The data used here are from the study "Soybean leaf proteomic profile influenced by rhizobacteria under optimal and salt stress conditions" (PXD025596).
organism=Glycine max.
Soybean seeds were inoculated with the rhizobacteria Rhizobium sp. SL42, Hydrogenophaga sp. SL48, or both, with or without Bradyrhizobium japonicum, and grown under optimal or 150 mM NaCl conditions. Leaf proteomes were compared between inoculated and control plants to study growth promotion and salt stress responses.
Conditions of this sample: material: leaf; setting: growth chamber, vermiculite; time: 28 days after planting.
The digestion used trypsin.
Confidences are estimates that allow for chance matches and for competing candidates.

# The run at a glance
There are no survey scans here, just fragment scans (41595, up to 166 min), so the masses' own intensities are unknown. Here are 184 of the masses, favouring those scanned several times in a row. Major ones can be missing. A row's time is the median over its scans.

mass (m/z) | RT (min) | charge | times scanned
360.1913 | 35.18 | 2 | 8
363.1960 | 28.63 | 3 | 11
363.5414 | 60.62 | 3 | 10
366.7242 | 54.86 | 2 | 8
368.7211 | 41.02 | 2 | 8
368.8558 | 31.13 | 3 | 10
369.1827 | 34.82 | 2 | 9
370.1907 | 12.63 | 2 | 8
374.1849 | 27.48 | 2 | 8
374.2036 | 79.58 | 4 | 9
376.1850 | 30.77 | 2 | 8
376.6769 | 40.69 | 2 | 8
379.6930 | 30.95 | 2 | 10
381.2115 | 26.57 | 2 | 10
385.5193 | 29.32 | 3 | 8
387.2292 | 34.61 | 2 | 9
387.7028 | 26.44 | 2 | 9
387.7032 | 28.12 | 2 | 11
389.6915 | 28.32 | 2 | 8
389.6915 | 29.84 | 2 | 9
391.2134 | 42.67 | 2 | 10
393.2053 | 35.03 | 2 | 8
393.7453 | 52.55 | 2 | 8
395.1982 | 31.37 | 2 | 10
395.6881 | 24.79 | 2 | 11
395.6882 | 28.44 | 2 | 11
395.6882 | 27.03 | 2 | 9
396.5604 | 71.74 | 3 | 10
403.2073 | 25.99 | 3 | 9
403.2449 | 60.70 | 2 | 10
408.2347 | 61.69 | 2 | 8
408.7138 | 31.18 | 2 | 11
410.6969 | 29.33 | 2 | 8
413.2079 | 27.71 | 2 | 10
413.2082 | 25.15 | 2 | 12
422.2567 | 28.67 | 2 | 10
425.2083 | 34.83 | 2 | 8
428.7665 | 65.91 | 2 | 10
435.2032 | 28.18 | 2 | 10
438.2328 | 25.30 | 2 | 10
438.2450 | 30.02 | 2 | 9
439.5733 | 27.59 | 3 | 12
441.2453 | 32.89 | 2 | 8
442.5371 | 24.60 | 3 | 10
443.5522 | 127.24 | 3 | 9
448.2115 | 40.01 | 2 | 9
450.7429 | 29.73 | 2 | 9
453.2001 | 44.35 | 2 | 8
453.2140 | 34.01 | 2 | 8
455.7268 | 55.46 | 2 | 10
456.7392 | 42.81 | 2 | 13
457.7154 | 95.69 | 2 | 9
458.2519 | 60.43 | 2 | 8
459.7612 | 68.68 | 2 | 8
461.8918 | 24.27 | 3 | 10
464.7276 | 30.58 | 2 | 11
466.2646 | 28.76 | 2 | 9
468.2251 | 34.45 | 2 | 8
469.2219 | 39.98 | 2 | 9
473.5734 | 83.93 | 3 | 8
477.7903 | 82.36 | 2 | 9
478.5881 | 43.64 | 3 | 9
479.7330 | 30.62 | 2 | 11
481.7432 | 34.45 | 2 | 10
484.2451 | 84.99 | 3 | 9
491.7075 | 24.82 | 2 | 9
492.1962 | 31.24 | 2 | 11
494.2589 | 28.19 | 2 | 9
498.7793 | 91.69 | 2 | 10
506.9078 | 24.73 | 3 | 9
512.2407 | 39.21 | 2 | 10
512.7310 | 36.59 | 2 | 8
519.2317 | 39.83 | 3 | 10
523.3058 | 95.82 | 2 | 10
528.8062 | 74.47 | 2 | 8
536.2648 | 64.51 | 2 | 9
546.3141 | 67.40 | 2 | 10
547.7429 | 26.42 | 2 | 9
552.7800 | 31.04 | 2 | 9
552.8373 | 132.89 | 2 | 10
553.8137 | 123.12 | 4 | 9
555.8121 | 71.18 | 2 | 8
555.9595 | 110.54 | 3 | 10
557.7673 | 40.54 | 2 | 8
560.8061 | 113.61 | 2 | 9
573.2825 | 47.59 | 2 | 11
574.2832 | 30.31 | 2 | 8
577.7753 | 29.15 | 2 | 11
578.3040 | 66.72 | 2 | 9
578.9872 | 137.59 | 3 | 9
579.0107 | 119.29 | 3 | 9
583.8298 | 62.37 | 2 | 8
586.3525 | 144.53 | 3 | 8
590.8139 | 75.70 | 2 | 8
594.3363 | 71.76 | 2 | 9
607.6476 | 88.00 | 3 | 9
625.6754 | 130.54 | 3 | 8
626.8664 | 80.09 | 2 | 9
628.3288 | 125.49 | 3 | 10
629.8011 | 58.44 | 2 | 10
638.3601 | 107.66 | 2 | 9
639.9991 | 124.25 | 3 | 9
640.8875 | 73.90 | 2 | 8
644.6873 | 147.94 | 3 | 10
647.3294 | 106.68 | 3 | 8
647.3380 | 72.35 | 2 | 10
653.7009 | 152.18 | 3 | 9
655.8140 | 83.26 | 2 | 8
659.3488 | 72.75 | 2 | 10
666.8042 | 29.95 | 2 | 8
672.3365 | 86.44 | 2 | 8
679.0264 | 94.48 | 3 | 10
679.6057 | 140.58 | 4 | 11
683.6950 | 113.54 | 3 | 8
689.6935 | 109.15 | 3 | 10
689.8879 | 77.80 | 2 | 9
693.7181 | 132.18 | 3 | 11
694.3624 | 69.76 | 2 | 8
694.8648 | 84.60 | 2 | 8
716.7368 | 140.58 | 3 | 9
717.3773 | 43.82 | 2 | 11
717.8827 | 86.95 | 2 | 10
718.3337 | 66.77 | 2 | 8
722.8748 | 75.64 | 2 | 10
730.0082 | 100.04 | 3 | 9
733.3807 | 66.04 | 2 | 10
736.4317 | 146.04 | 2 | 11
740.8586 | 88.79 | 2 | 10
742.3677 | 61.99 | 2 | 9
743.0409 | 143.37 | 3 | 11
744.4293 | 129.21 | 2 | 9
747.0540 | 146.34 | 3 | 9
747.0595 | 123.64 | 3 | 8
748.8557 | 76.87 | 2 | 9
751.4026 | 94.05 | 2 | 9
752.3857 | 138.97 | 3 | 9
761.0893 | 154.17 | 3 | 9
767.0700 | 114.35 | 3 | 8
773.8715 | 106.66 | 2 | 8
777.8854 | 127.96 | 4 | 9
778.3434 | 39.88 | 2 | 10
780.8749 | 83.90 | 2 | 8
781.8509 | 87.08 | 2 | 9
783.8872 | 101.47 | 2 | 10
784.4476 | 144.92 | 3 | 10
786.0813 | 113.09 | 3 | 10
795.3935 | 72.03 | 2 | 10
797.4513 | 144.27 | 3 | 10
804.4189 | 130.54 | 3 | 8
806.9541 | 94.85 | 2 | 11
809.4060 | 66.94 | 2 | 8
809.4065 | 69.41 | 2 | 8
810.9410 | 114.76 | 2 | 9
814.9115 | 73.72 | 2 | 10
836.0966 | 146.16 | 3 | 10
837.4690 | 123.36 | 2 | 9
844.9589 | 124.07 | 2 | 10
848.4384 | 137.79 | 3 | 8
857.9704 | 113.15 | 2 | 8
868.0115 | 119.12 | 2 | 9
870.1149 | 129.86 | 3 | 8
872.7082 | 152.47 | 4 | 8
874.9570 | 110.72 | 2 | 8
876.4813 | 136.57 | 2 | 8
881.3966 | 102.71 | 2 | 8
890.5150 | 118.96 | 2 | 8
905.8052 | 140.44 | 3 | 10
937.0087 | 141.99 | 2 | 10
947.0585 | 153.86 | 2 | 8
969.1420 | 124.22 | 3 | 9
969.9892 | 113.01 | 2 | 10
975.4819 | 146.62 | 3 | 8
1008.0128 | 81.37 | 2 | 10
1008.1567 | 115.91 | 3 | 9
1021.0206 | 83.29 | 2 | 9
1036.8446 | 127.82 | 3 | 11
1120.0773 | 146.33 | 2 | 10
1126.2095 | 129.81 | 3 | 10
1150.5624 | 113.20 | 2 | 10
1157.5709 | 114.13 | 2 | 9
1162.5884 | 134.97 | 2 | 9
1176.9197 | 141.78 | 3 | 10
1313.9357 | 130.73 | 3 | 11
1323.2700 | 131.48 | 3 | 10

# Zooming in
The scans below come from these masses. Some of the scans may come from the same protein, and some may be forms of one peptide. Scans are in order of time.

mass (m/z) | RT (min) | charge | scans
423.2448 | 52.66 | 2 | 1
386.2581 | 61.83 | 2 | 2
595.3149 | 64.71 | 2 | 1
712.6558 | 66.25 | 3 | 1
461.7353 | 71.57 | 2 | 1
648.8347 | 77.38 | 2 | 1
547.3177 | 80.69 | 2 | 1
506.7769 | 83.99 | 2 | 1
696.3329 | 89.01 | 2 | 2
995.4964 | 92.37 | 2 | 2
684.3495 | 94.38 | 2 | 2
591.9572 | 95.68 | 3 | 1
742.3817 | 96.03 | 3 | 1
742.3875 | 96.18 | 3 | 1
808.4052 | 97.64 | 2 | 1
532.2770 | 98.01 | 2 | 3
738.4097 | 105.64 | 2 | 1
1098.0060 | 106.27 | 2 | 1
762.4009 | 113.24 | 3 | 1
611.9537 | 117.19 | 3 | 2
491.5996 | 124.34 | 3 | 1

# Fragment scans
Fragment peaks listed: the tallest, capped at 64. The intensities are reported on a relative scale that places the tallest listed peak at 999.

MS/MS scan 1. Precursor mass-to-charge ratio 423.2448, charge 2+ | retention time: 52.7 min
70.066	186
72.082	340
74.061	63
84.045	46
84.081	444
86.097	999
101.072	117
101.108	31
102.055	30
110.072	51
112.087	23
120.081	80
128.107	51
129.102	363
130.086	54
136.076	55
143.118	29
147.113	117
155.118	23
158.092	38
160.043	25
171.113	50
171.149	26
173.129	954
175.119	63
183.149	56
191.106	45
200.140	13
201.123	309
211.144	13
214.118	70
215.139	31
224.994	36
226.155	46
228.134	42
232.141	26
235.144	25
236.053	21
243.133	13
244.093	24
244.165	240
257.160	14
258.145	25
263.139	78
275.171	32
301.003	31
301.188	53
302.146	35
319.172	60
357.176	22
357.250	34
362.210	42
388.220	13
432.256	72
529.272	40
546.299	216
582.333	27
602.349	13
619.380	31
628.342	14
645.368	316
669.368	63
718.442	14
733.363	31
First choice: TVVNLSGR - 99%
Peak labels:
Imm-V: 72.082
a1: 74.061
Imm-L/I: 86.097
Imm-R-NH3: 112.087
y1-NH3: 158.092
a2: 173.129
y1: 175.119
NL-CO internal: 200.140
b2: 201.123
VN internal: 214.118
NL internal: 228.134
y2: 232.141
LSG internal: 258.145
y3-NH3: 302.146
y3: 319.172
y4: 432.256
y5-NH3: 529.272
y5: 546.299
y6-NH3: 628.342
y6: 645.368

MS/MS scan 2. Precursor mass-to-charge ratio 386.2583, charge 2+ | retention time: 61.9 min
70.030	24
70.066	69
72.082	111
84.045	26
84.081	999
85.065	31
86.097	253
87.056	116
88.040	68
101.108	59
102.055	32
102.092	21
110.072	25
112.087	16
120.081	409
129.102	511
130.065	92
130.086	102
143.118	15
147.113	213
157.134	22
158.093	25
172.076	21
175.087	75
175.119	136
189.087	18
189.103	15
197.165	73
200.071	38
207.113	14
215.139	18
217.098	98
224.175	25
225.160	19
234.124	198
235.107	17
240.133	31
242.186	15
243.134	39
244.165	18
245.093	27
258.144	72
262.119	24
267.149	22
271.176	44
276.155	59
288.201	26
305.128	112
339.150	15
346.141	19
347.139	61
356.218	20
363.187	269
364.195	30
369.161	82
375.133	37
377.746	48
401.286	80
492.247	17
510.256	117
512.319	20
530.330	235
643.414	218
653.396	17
First choice: KAIQALK - 25% / KIALGAAK - 15% / KLAQALK - 5%
Peak labels (first sequence):
Imm-Q-NH3: 84.045
Imm-K-NH3: 84.081
Imm-L/I: 86.097
a1: 101.108
y1-H2O: 129.102
y1-NH3: 130.086
y1: 147.113
y2-H2O: 242.186
parent-NH3²⁺: 377.746
b5: 512.319
y6: 643.414

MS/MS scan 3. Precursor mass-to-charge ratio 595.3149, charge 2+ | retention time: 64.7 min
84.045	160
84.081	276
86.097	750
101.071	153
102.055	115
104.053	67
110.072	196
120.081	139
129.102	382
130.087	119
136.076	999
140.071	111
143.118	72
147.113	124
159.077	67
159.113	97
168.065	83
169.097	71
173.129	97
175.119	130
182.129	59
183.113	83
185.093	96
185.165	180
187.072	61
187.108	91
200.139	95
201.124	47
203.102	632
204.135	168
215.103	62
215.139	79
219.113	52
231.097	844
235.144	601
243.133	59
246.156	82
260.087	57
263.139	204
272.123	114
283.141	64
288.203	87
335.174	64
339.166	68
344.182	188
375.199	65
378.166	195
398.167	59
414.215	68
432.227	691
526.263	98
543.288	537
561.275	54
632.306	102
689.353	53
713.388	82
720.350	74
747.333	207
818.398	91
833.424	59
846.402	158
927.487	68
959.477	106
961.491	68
First choice: YVDVGIPANNK - 99%
Peak labels:
Imm-K-NH3: 84.081
Imm-L/I: 86.097
y1-H2O: 129.102
y1-NH3: 130.087
Imm-Y: 136.076
y1: 147.113
a2: 235.144
b2: 263.139
DVG internal: 272.123
PAN internal: 283.141
y3: 375.199
b3: 378.166
y5-NH3: 526.263
y5: 543.288
y7: 713.388
y9: 927.487

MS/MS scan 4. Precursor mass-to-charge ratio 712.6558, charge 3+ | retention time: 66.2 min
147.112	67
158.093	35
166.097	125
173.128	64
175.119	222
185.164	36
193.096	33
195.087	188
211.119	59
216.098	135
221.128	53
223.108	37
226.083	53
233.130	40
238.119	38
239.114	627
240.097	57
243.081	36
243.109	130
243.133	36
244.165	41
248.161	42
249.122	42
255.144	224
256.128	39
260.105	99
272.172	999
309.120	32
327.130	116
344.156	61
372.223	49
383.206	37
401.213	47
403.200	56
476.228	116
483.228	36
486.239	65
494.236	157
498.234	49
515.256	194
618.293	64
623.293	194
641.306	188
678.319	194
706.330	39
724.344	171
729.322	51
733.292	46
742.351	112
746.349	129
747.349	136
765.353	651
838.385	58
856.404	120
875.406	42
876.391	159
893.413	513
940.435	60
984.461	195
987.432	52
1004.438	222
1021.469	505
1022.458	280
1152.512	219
First choice: HTPGTFTNQMQQSYNEPR - 99%
Peak labels:
y1-NH3: 158.093
y1: 175.119
a2: 211.119
TN internal: 216.098
TF-CO internal: 221.128
TPG-H2O internal: 238.119
b2: 239.114
NQ internal: 243.109
TF internal: 249.122
y2-NH3: 255.144
TPG internal: 256.128
QM internal: 260.105
y2: 272.172
TNQ internal: 344.156
y3-H2O: 383.206
y3: 401.213
PGTF internal: 403.200
b5-H2O: 476.228
b5: 494.236
y4-NH3: 498.234
y4: 515.256
b6-H2O: 623.293
b6: 641.306
y5: 678.319
b7-H2O: 724.344
b7: 742.351
y6-H2O: 747.349
y6: 765.353
b8-H2O: 838.385
y7-H2O: 875.406
y7-NH3: 876.391
y7: 893.413
b9: 984.461
y8-NH3: 1004.438
y8: 1021.469
y9: 1152.512

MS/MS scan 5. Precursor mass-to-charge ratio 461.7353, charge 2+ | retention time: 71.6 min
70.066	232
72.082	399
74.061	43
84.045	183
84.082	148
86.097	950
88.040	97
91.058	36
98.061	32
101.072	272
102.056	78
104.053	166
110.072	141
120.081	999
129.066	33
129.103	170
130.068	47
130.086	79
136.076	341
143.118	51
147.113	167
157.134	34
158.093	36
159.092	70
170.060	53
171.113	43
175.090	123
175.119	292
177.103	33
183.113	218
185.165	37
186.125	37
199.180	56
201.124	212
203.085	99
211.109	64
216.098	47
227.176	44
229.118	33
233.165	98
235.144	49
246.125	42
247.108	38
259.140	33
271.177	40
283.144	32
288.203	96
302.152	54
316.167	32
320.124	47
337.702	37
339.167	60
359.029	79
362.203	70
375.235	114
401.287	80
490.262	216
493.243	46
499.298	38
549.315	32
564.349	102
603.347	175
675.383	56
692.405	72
First choice: DGFIDVTR - 55%
Peak labels:
Imm-V: 72.082
Imm-T: 74.061
Imm-L/I: 86.097
a1: 88.040
Imm-F: 120.081
y1-NH3: 158.093
y1: 175.119
VT-H2O internal: 183.113
VT internal: 201.124
ID internal: 229.118
y2-NH3: 259.140
b3: 320.124
y3: 375.235
y4: 490.262
y5: 603.347

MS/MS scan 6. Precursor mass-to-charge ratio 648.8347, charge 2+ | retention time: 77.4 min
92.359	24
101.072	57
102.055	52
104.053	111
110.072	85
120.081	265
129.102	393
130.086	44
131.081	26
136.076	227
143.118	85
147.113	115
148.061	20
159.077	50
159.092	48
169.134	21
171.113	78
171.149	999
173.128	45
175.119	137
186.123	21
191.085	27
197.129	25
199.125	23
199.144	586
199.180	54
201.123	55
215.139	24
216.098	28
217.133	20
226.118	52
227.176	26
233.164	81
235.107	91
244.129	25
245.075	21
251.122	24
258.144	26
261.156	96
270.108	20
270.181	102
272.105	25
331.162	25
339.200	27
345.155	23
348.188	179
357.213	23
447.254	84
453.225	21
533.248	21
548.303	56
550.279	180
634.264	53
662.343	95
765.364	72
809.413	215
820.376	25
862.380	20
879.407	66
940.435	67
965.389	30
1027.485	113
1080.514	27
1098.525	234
First choice: VVASMFNTVSNK - 99%
Peak labels:
Imm-M: 104.053
Imm-F: 120.081
y1-H2O: 129.102
y1-NH3: 130.086
AS-CO internal: 131.081
VA-CO internal: 143.118
y1: 147.113
AS internal: 159.077
VA internal: 171.113
a2: 171.149
TV-CO internal: 173.128
b2: 199.144
TV internal: 201.123
NT internal: 216.098
y2-NH3: 244.129
VAS internal: 258.144
y2: 261.156
b3: 270.181
y3-NH3: 331.162
b4-H2O: 339.200
y3: 348.188
b4: 357.213
y4: 447.254
y5: 548.303
y6: 662.343
y7: 809.413
y9: 1027.485
y10-H2O: 1080.514
y10: 1098.525

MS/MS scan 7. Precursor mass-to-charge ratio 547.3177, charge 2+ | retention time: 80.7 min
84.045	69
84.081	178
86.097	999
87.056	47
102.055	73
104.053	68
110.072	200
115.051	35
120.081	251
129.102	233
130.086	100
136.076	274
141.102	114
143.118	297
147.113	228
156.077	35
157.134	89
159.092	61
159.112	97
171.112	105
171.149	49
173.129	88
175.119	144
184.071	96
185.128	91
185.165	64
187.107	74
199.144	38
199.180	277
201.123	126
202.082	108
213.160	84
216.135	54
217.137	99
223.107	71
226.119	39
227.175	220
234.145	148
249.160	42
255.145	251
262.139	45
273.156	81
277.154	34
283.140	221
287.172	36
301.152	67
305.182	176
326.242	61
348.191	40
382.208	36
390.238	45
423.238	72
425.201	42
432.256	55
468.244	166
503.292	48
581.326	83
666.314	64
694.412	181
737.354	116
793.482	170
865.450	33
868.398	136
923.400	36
First choice: GGSVVLLYASK - 99%
Peak labels:
Imm-K-NH3: 84.081
Imm-L/I: 86.097
a2: 87.056
b2: 115.051
y1-H2O: 129.102
y1-NH3: 130.086
Imm-Y: 136.076
y1: 147.113
SV-CO internal: 159.112
VV-CO internal: 171.149
b3-H2O: 184.071
VL-CO internal: 185.165
SV internal: 187.107
VV internal: 199.144
LL-CO internal: 199.180
b3: 202.082
VL internal: 213.160
y2-H2O: 216.135
LL internal: 227.175
y2: 234.145
LY-CO internal: 249.160
a4: 273.156
LY internal: 277.154
b4-H2O: 283.140
y3-H2O: 287.172
b4: 301.152
y3: 305.182
VLL internal: 326.242
LYA internal: 348.191
b5-H2O: 382.208
LLY internal: 390.238
y4: 468.244
y5: 581.326
y6: 694.412
y7: 793.482

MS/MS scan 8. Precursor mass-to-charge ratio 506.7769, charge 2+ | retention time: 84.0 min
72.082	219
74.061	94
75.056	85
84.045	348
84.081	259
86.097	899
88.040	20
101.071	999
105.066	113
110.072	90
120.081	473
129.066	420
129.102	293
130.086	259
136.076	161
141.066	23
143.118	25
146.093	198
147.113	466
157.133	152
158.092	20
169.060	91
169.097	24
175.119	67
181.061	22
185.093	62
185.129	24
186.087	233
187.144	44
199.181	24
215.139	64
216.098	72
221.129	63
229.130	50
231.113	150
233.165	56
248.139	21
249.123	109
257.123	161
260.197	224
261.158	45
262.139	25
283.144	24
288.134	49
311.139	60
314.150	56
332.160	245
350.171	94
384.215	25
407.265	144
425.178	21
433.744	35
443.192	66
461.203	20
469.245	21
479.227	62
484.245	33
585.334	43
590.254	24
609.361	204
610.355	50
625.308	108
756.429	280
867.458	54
First choice: AGQFTTFIK - 99%
Peak labels:
Imm-T: 74.061
Imm-Q-NH3: 84.045
Imm-K-NH3: 84.081
Imm-L/I: 86.097
a2: 101.071
Imm-F: 120.081
b2: 129.066
y1-H2O: 129.102
y1-NH3: 130.086
y1: 147.113
GQ-CO internal: 158.092
GQ internal: 186.087
FT-CO internal: 221.129
a3: 229.130
FT-H2O internal: 231.113
FI-CO internal: 233.165
FT internal: 249.123
b3: 257.123
y2: 260.197
FI internal: 261.158
FTT-H2O internal: 332.160
FTT internal: 350.171
y3: 407.265
y7-H2O²⁺: 433.744
y5: 609.361
y6: 756.429
y7-NH3: 867.458

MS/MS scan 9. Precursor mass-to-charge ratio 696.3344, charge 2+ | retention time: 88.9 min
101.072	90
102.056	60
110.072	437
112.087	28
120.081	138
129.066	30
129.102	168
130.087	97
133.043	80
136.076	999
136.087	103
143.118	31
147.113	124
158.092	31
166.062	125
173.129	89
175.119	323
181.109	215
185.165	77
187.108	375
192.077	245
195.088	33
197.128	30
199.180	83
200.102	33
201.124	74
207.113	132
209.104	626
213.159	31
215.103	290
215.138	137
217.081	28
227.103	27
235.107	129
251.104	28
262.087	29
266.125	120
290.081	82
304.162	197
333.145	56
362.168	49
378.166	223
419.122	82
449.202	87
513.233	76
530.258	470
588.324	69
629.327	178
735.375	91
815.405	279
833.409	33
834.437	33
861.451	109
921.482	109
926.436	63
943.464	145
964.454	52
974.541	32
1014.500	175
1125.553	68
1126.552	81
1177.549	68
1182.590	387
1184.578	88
First choice: DVYAQWVPEER - 99%
Peak labels:
Imm-Q: 101.072
Imm-E: 102.056
Imm-R-NH3: 112.087
Imm-Y: 136.076
y1-NH3: 158.092
y1: 175.119
a2: 187.108
VP internal: 197.128
AQ internal: 200.102
YA-CO internal: 207.113
b2: 215.103
PE internal: 227.103
YA internal: 235.107
y2: 304.162
b3: 378.166
b4: 449.202
y4-NH3: 513.233
y4: 530.258
y5: 629.327
y6: 815.405
y7-NH3: 926.436
y7: 943.464
y8: 1014.500

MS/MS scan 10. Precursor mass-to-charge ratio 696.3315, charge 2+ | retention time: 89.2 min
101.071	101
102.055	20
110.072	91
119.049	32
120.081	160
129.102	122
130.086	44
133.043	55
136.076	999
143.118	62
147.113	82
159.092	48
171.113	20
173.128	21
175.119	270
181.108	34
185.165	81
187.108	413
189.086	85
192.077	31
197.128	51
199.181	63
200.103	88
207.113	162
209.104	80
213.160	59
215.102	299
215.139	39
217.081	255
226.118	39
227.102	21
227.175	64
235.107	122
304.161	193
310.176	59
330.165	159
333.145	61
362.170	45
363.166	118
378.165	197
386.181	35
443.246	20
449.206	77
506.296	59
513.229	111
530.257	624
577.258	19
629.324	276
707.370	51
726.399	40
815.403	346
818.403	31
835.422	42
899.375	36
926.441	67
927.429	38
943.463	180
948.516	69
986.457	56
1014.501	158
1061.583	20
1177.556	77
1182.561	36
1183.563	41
The same precursor as scan 9 and at about the same time. Recurring here: scan 9's b4, y1, y2, y4, y5, y6, y7 and y8.
First choice: DVYAQWVPEER - 99%
Peak labels:
Imm-Q: 101.071
Imm-E: 102.055
Imm-Y: 136.076
Imm-W: 159.092
y1: 175.119
a2: 187.108
VP internal: 197.128
AQ internal: 200.103
YA-CO internal: 207.113
b2: 215.102
PE internal: 227.102
YA internal: 235.107
y2: 304.161
YAQ internal: 363.166
b3: 378.165
AQW internal: 386.181
b4: 449.206
y4-NH3: 513.229
y4: 530.257
b5: 577.258
y5: 629.324
y6: 815.403
y7-NH3: 926.441
y7: 943.463
y8: 1014.501
y9: 1177.556

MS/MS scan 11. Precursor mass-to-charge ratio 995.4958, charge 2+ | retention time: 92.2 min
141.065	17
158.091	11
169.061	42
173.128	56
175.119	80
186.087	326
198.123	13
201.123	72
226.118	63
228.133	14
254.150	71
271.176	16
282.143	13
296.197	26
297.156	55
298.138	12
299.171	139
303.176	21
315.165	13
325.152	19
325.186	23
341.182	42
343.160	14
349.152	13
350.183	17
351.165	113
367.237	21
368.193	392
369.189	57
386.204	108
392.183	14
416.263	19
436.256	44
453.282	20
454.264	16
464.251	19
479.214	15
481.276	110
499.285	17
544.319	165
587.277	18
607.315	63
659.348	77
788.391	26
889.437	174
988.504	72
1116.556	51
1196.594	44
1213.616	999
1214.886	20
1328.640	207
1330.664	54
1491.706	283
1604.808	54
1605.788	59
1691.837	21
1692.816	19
First choice: ANLSIYDPQVTEDQIQR - 99%
Peak labels:
a2: 158.091
b2-NH3: 169.061
LS-CO internal: 173.128
y1: 175.119
b2: 186.087
PQ-CO internal: 198.123
LS internal: 201.123
PQ internal: 226.118
NL internal: 228.133
a3: 271.176
b3-NH3: 282.143
NLS-H2O internal: 297.156
b3: 299.171
y2: 303.176
NLS internal: 315.165
PQV internal: 325.186
b4-H2O: 368.193
b4: 386.204
IYD internal: 392.183
y3: 416.263
SIYD internal: 479.214
b5-H2O: 481.276
b5: 499.285
y4: 544.319
y10²⁺: 607.315
y5: 659.348
y6: 788.391
y7: 889.437
y8: 988.504
y9: 1116.556
y10-NH3: 1196.594
y10: 1213.616
y11: 1328.640
y12: 1491.706
y13: 1604.808
y14: 1691.837

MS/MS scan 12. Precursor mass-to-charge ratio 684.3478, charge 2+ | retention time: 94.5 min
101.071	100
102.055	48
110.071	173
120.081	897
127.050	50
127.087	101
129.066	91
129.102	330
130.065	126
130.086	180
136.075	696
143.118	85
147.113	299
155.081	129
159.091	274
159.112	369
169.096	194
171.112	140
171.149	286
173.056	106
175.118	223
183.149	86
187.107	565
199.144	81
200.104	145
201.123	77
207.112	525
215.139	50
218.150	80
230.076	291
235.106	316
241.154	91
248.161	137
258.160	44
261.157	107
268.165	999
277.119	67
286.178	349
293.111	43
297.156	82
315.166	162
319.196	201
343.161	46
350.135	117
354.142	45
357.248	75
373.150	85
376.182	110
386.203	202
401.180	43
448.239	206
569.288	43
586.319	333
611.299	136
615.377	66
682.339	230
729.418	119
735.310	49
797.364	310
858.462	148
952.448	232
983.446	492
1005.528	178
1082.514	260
First choice: VSVVWDAYEATK - 99%
Peak labels:
Imm-E: 102.055
y1-H2O: 129.102
y1-NH3: 130.086
Imm-Y: 136.075
y1: 147.113
Imm-W: 159.091
a2: 159.112
b2-H2O: 169.096
VV-CO internal: 171.149
b2: 187.107
VV internal: 199.144
AY-CO internal: 207.112
AY internal: 235.106
y2: 248.161
b3-H2O: 268.165
b3: 286.178
YE internal: 293.111
y3: 319.196
DAY internal: 350.135
WDA internal: 373.150
VWD internal: 401.180
y4: 448.239
y5: 611.299
y6: 682.339
y7: 797.364
y8: 983.446
y9: 1082.514

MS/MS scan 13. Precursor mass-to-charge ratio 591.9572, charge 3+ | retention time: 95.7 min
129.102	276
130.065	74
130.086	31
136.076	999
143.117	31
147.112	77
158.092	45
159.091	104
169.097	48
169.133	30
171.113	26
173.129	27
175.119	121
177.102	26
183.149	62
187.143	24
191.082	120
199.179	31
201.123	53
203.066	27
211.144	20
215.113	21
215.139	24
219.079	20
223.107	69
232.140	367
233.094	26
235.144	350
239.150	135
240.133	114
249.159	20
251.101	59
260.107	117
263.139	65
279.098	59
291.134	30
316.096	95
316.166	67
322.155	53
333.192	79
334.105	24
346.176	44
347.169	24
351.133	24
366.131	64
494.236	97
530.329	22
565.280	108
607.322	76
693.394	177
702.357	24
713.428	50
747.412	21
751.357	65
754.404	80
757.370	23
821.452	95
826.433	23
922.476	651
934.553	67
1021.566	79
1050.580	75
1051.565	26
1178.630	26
First choice: VYDSMQKPAFIFDGR - 99%
Peak labels:
Imm-Y: 136.076
y1-NH3: 158.092
PA internal: 169.097
y1: 175.119
DS internal: 203.066
y2-NH3: 215.113
SM internal: 219.079
y2: 232.140
a2: 235.144
YD-CO internal: 251.101
MQ internal: 260.107
b2: 263.139
YD internal: 279.098
DSM-H2O internal: 316.096
PAF internal: 316.166
DSM internal: 334.105
y3: 347.169
YDS internal: 366.131
y4: 494.236
y5: 607.322
y8: 922.476
y9: 1050.580
y10: 1178.630

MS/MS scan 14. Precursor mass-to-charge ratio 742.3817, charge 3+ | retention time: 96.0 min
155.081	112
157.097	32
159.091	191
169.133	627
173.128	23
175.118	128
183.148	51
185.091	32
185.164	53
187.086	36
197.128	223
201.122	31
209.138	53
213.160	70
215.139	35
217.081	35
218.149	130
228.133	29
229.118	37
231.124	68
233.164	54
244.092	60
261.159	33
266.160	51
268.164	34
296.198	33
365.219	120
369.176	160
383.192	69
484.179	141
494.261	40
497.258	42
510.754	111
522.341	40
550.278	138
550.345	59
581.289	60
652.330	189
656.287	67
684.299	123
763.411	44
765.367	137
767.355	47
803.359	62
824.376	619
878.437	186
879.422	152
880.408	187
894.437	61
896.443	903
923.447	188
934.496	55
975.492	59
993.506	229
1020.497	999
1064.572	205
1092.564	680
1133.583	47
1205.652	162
First choice: VLTVHGSSDPVIPVGDASEFAK - 90%
Peak labels:
VG internal: 157.097
PV-CO internal: 169.133
a2: 185.164
PV internal: 197.128
y2-NH3: 201.122
b2: 213.160
LT internal: 215.139
SE internal: 217.081
y2: 218.149
GDA internal: 244.092
b3-H2O: 296.198
y3: 365.219
PVGD internal: 369.176
y4: 494.261
b10²⁺: 497.258
y10²⁺: 510.754
y5: 581.289
y6: 652.330
b8-H2O: 763.411
y7: 767.355
y8: 824.376
b9-H2O: 878.437
b9: 896.443
y9: 923.447
b10-H2O: 975.492
b10: 993.506
y10: 1020.497
a11: 1064.572
b11: 1092.564
y11: 1133.583
b12: 1205.652

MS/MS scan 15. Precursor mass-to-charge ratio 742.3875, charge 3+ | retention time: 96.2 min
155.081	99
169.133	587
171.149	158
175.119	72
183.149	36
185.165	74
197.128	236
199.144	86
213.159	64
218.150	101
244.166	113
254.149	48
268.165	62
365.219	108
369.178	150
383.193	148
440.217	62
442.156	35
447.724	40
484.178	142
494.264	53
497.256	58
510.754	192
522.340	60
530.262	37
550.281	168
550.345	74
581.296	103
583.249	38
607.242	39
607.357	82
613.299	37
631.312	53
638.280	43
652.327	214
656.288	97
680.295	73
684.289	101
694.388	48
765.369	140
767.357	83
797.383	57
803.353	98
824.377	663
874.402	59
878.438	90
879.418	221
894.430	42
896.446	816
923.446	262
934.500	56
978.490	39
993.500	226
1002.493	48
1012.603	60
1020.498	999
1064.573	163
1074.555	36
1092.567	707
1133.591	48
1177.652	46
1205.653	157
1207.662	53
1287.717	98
The same precursor as scan 14 and at about the same time. Recurring here: that scan's y5, y6, y7, y8, y9, y10, y10²⁺ and y11.
First choice: VLTVHGSSDPVIPVGDASEFAK - 99%
Peak labels:
PV-CO internal: 169.133
a2: 185.165
PV internal: 197.128
b2: 213.159
y2: 218.150
PVG internal: 254.149
y3: 365.219
PVGD internal: 369.178
PVGDA internal: 440.217
y4: 494.264
b10²⁺: 497.256
y10²⁺: 510.754
y5: 581.296
b6: 607.357
y6: 652.327
b7: 694.388
y7: 767.357
y8: 824.377
b9-H2O: 878.438
b9: 896.446
y9: 923.446
b10: 993.500
y10-H2O: 1002.493
y10: 1020.498
a11: 1064.573
b11-H2O: 1074.555
b11: 1092.567
y11: 1133.591
a12: 1177.652
b12: 1205.653

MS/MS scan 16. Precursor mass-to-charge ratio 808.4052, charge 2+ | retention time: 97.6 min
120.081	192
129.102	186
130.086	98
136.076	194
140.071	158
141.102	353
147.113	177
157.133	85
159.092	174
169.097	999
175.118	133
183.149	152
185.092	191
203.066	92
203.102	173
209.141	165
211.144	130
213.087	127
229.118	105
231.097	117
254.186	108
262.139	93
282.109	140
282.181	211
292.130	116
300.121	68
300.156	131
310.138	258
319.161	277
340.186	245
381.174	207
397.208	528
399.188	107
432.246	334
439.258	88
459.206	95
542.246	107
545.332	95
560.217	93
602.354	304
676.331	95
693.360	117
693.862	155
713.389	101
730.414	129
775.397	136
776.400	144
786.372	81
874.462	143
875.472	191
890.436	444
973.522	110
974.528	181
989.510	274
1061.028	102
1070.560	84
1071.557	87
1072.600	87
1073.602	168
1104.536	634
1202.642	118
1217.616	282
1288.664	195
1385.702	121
First choice: ETPAIDVC(cam)QGLLGDK - 99%
Peak labels:
y1-H2O: 129.102
y1-NH3: 130.086
PA-CO internal: 141.102
y1: 147.113
PA internal: 169.097
a2: 203.102
b2-H2O: 213.087
ID internal: 229.118
b2: 231.097
y2: 262.139
PAI internal: 282.181
a3: 300.156
b3-H2O: 310.138
y3: 319.161
b4-H2O: 381.174
PAID internal: 397.208
b4: 399.188
y4: 432.246
C(cam)QGL internal: 459.206
y5: 545.332
y6: 602.354
y13²⁺: 693.360
y13²⁺ M+1: 693.862
y7-NH3: 713.389
y7: 730.414
y8: 890.436
y9: 989.510
y10: 1104.536
y11: 1217.616
y12: 1288.664
y13: 1385.702
Apparently also in the isolation window: DSPLEVVVVNDSGGVK/2 at m/z 807.42, with b2 203.066, b3 300.121, b5 542.246, y8 775.397, y9 874.462, y11 1072.600

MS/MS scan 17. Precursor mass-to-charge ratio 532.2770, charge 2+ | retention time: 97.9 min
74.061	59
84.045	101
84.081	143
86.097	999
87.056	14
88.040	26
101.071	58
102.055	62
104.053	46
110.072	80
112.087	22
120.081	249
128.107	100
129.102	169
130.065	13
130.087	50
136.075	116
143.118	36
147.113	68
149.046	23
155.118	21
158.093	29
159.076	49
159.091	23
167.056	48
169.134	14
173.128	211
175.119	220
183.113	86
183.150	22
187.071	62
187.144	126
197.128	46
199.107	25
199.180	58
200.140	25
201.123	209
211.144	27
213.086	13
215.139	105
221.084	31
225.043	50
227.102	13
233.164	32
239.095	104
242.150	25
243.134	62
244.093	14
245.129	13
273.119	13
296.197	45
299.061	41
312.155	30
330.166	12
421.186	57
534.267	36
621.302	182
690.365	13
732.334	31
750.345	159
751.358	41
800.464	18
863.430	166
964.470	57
First choice: VTLESLMDR - 99%
Peak labels:
Imm-T: 74.061
Imm-E-H2O: 84.045
Imm-L/I: 86.097
Imm-D: 88.040
Imm-E: 102.055
Imm-M: 104.053
Imm-R-NH3: 112.087
y1-NH3: 158.093
a2: 173.128
y1: 175.119
b2-H2O: 183.113
TL-CO internal: 187.144
TL-H2O internal: 197.128
b2: 201.123
TL internal: 215.139
LE internal: 243.134
y2-NH3: 273.119
b3-H2O: 296.197
LES-H2O internal: 312.155
LES internal: 330.166
y3: 421.186
y4: 534.267
y5: 621.302
y6-H2O: 732.334
y6: 750.345
y7: 863.430
y8: 964.470

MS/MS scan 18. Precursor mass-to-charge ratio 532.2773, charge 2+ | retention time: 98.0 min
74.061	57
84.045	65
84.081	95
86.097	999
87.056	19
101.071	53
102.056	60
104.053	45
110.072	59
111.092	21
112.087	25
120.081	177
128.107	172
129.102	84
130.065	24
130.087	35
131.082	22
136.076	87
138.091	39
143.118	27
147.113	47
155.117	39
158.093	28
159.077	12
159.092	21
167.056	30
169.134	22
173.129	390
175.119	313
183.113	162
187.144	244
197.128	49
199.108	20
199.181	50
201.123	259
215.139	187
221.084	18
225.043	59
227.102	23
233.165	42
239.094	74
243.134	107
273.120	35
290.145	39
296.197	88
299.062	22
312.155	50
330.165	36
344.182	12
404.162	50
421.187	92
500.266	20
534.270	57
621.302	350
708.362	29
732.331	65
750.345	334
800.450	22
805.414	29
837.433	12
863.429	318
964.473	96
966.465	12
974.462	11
The same precursor as scan 17 and at about the same time. The peaks in common include scan 17's b2, y1, y3, y4, y5, y6, y7 and y8.
First choice: VTLESLMDR - 99%
Peak labels:
Imm-T: 74.061
Imm-E-H2O: 84.045
Imm-L/I: 86.097
Imm-E: 102.056
Imm-M: 104.053
Imm-R-NH3: 112.087
y1-NH3: 158.093
a2: 173.129
y1: 175.119
b2-H2O: 183.113
TL-CO internal: 187.144
TL-H2O internal: 197.128
b2: 201.123
TL internal: 215.139
LE internal: 243.134
y2-NH3: 273.120
y2: 290.145
b3-H2O: 296.197
LES-H2O internal: 312.155
LES internal: 330.165
TLE internal: 344.182
y3-NH3: 404.162
y3: 421.187
y4: 534.270
y5: 621.302
y6-H2O: 732.331
y6: 750.345
y7: 863.429
y8: 964.473

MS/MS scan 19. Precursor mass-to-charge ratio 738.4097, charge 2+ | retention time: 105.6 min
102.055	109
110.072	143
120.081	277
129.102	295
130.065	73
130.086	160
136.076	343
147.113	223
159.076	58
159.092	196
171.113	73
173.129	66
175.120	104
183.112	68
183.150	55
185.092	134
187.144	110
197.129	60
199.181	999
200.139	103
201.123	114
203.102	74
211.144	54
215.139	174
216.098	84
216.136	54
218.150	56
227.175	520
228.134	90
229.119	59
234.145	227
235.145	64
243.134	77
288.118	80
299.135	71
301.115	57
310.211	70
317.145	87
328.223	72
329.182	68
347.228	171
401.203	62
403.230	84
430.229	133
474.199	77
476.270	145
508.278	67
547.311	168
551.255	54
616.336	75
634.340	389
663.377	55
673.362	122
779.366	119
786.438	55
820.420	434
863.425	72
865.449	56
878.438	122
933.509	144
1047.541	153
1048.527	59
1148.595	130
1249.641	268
First choice: ILTTNLWSAELSK - 80% / IITTNLWSAELSK - 15%
The sequence fits with Ile and with Leu.
Peak labels (first sequence):
Imm-E: 102.055
y1-H2O: 129.102
y1-NH3: 130.086
y1: 147.113
SA internal: 159.076
Imm-W: 159.092
LS-CO internal: 173.129
LS-H2O internal: 183.112
TT-H2O internal: 185.092
LT-CO internal: 187.144
LT-H2O internal: 197.129
a2: 199.181
NL-CO internal: 200.139
LS internal: 201.123
TT internal: 203.102
LT internal: 215.139
TN internal: 216.098
y2-H2O: 216.136
b2: 227.175
NL internal: 228.134
y2: 234.145
EL internal: 243.134
SAE internal: 288.118
TTN-H2O internal: 299.135
b3-H2O: 310.211
TTN internal: 317.145
b3: 328.223
TNL internal: 329.182
y3: 347.228
SAEL internal: 401.203
LTTN internal: 430.229
WSAE internal: 474.199
y4: 476.270
y5: 547.311
y6-H2O: 616.336
y6: 634.340
y7: 820.420
y8: 933.509
y9: 1047.541
y10: 1148.595
y11: 1249.641

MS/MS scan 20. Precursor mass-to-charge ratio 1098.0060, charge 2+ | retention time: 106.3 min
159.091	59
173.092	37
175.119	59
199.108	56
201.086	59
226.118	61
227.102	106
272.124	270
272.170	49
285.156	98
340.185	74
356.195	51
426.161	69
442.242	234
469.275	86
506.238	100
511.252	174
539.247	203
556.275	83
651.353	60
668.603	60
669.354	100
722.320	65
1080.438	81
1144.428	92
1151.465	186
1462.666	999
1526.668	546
First choice: EAALGNIPTIAFC(cam)DTDSPM(ox)R - 90%
Peak labels:
a2: 173.092
y1: 175.119
PT internal: 199.108
b2: 201.086
b3: 272.124
LGN internal: 285.156
ALGN internal: 356.195
y4-CH4SO: 442.242
y4: 506.238
b6-NH3: 539.247
b6: 556.275
b7-H2O: 651.353
b7: 669.354
y6: 722.320
y9-CH4SO: 1080.438
y9: 1144.428
y13-CH4SO: 1462.666
y13: 1526.668

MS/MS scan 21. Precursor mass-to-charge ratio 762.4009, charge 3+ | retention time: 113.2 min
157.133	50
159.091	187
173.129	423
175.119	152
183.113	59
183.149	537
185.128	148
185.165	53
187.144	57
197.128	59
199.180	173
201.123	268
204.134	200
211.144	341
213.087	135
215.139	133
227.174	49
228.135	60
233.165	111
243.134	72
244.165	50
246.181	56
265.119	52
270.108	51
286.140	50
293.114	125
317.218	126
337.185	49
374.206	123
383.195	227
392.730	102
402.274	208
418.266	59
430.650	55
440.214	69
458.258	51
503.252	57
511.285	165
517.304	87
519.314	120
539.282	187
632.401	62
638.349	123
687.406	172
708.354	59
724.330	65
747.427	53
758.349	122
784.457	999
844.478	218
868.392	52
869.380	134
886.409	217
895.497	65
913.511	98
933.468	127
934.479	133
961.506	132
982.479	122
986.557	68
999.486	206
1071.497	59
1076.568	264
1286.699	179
First choice: IAAWNSDQLPIYEPGLDGVVK - 99%
Peak labels:
a2: 157.133
Imm-W: 159.091
y3²⁺: 173.129
LP-CO internal: 183.149
b2: 185.128
LP internal: 211.144
y2: 246.181
YE-CO internal: 265.119
GLD internal: 286.140
YE internal: 293.114
PIY internal: 374.206
PGLD internal: 383.195
y8²⁺: 392.730
y4: 402.274
PGLDG internal: 440.214
PIYE internal: 503.252
y5: 517.304
PGLDGV internal: 539.282
y7: 687.406
b7: 758.349
y8: 784.457
b8-H2O: 868.392
b8-NH3: 869.380
b8: 886.409
y9-H2O: 895.497
y9: 913.511
b9-NH3: 982.479
b9: 999.486
y10: 1076.568
y12: 1286.699

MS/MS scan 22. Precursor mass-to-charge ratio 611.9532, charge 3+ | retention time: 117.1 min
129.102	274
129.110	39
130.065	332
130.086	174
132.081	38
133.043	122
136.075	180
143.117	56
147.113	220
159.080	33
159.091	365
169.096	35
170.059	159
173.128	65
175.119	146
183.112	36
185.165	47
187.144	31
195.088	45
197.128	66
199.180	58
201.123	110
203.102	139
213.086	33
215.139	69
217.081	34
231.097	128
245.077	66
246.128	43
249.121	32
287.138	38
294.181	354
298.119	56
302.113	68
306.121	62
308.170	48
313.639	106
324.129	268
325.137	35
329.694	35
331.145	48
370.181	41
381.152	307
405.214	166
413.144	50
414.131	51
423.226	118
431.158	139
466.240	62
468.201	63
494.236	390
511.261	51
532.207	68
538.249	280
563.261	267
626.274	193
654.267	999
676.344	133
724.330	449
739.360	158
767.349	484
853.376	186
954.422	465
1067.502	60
First choice: DAHGLC(cam)ILTEWDEFK - 80% / DAHGIC(cam)ILTEWDEFK - 15%
The sequence fits with Ile and with Leu.
Peak labels (first sequence):
y1-H2O: 129.102
y1-NH3: 130.086
Imm-C(cam): 133.043
y1: 147.113
Imm-W: 159.091
LT-CO internal: 187.144
HG internal: 195.088
LT-H2O internal: 197.128
TE-CO internal: 203.102
TE-H2O internal: 213.086
LT internal: 215.139
DE-CO internal: 217.081
TE internal: 231.097
DE internal: 245.077
y2: 294.181
WD internal: 302.113
b3-H2O: 306.121
HGL internal: 308.170
b3: 324.129
GLC(cam) internal: 331.145
b4: 381.152
y3-H2O: 405.214
EWD-H2O internal: 413.144
y3: 423.226
EWD internal: 431.158
a5: 466.240
HGLC(cam) internal: 468.201
b5: 494.236
TEWD internal: 532.207
y4: 538.249
a6: 626.274
b6: 654.267
y5: 724.330
a7: 739.360
b7: 767.349
y6: 853.376
y7: 954.422
y8: 1067.502

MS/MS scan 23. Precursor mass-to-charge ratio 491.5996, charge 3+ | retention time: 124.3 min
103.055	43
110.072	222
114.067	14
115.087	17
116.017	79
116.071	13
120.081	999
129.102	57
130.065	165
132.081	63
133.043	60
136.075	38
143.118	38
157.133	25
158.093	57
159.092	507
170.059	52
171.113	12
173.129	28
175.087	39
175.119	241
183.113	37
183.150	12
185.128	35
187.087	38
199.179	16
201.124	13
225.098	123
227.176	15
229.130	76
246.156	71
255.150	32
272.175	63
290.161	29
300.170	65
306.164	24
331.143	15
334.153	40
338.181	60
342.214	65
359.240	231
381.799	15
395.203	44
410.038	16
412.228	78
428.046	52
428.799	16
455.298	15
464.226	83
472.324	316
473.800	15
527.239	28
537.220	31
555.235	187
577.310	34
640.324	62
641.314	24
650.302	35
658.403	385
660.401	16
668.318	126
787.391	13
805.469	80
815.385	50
First choice: HSIGC(cam)LFWLLAR - 99%
Peak labels:
Imm-H: 110.072
Imm-F: 120.081
Imm-C(cam): 133.043
IG-CO internal: 143.118
LA-CO internal: 157.133
y1-NH3: 158.093
Imm-W: 159.092
IG internal: 171.113
SI-CO internal: 173.129
y1: 175.119
SI-H2O internal: 183.113
LA internal: 185.128
LL-CO internal: 199.179
SI internal: 201.124
b2: 225.098
LL internal: 227.176
y2-NH3: 229.130
y2: 246.156
WL-CO internal: 272.175
WL internal: 300.170
IGC(cam) internal: 331.143
FW internal: 334.153
b3: 338.181
y3-NH3: 342.214
y3: 359.240
b4: 395.203
y4-NH3: 455.298
y4: 472.324
a5: 527.239
b5-H2O: 537.220
b5: 555.235
a6: 640.324
b6-H2O: 650.302
y5: 658.403
b6: 668.318
a7: 787.391
y6: 805.469
b7: 815.385

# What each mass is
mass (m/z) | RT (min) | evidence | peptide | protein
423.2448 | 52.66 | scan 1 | TVVNLSGR | Serine aminopeptidase S33 domain-containing protein (I1MSG4)
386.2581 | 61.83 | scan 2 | KAIQALK (only a guess) | a variant or close relative of UGD1, if the peptide is right
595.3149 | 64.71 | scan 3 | YVDVGIPANNK | a variant or close relative of Small ribosomal subunit protein uS2 (O22518)
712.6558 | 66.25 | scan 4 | HTPGTFTNQMQQSYNEPR | a variant or close relative of Small ribosomal subunit protein uS2 (O22518)
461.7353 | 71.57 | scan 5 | DGFIDVTR (uncertain) | a variant or close relative of Serine aminopeptidase S33 domain-containing protein (I1MSG4), if the peptide is right
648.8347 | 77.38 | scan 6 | VVASMFNTVSNK | UGD1
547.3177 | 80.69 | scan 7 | GGSVVLLYASK | Serine aminopeptidase S33 domain-containing protein (I1MSG4)
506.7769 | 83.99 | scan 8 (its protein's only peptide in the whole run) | AGQFTTFIK | FAS1 domain-containing protein (I1NA83) (rests on one peptide)
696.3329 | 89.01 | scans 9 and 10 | DVYAQWVPEER | UGD1
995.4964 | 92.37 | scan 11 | ANLSIYDPQVTEDQIQR | UGD1
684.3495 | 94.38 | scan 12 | VSVVWDAYEATK | UGD1
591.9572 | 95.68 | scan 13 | VYDSMQKPAFIFDGR | a variant or close relative of UGD1
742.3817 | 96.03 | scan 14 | VLTVHGSSDPVIPVGDASEFAK | Serine aminopeptidase S33 domain-containing protein (I1MSG4)
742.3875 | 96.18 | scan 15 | VLTVHGSSDPVIPVGDASEFAK | Serine aminopeptidase S33 domain-containing protein (I1MSG4)
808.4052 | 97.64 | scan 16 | ETPAIDVC(cam)QGLLGDK | UGD1
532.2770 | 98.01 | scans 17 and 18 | VTLESLMDR | Serine aminopeptidase S33 domain-containing protein (I1MSG4)
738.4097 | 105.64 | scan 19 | ILTTNLWSAELSK (I or L uncertain) | UGD1
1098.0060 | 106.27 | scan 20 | EAALGNIPTIAFC(cam)DTDSPM(ox)R | Small ribosomal subunit protein uS2 (O22518)
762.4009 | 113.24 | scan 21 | IAAWNSDQLPIYEPGLDGVVK | UGD1
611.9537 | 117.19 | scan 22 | DAHGLC(cam)ILTEWDEFK (I or L uncertain) | UGD1
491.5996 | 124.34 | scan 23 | HSIGC(cam)LFWLLAR | Small ribosomal subunit protein uS2 (O22518)

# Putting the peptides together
- Scans 1, 7, 14, 15, 17 and 18: 4 peptides of Serine aminopeptidase S33 domain-containing protein (LOC100786089, I1MSG4). These scans cover residues 161-171, 177-184, 221-229 and 247-268 of its 311 residues. Scan 5 may belong here too.
- Scans 3, 4, 20 and 23: 4 peptides of Small ribosomal subunit protein uS2 (O22518) or of its close relatives.
- Scans 6, 9, 10, 11, 12, 13, 16, 19, 21 and 22: 9 peptides of UDP-glucose 6-dehydrogenase 1 (UGD1, Q96558) or of its close relatives. Scan 2 may belong here too.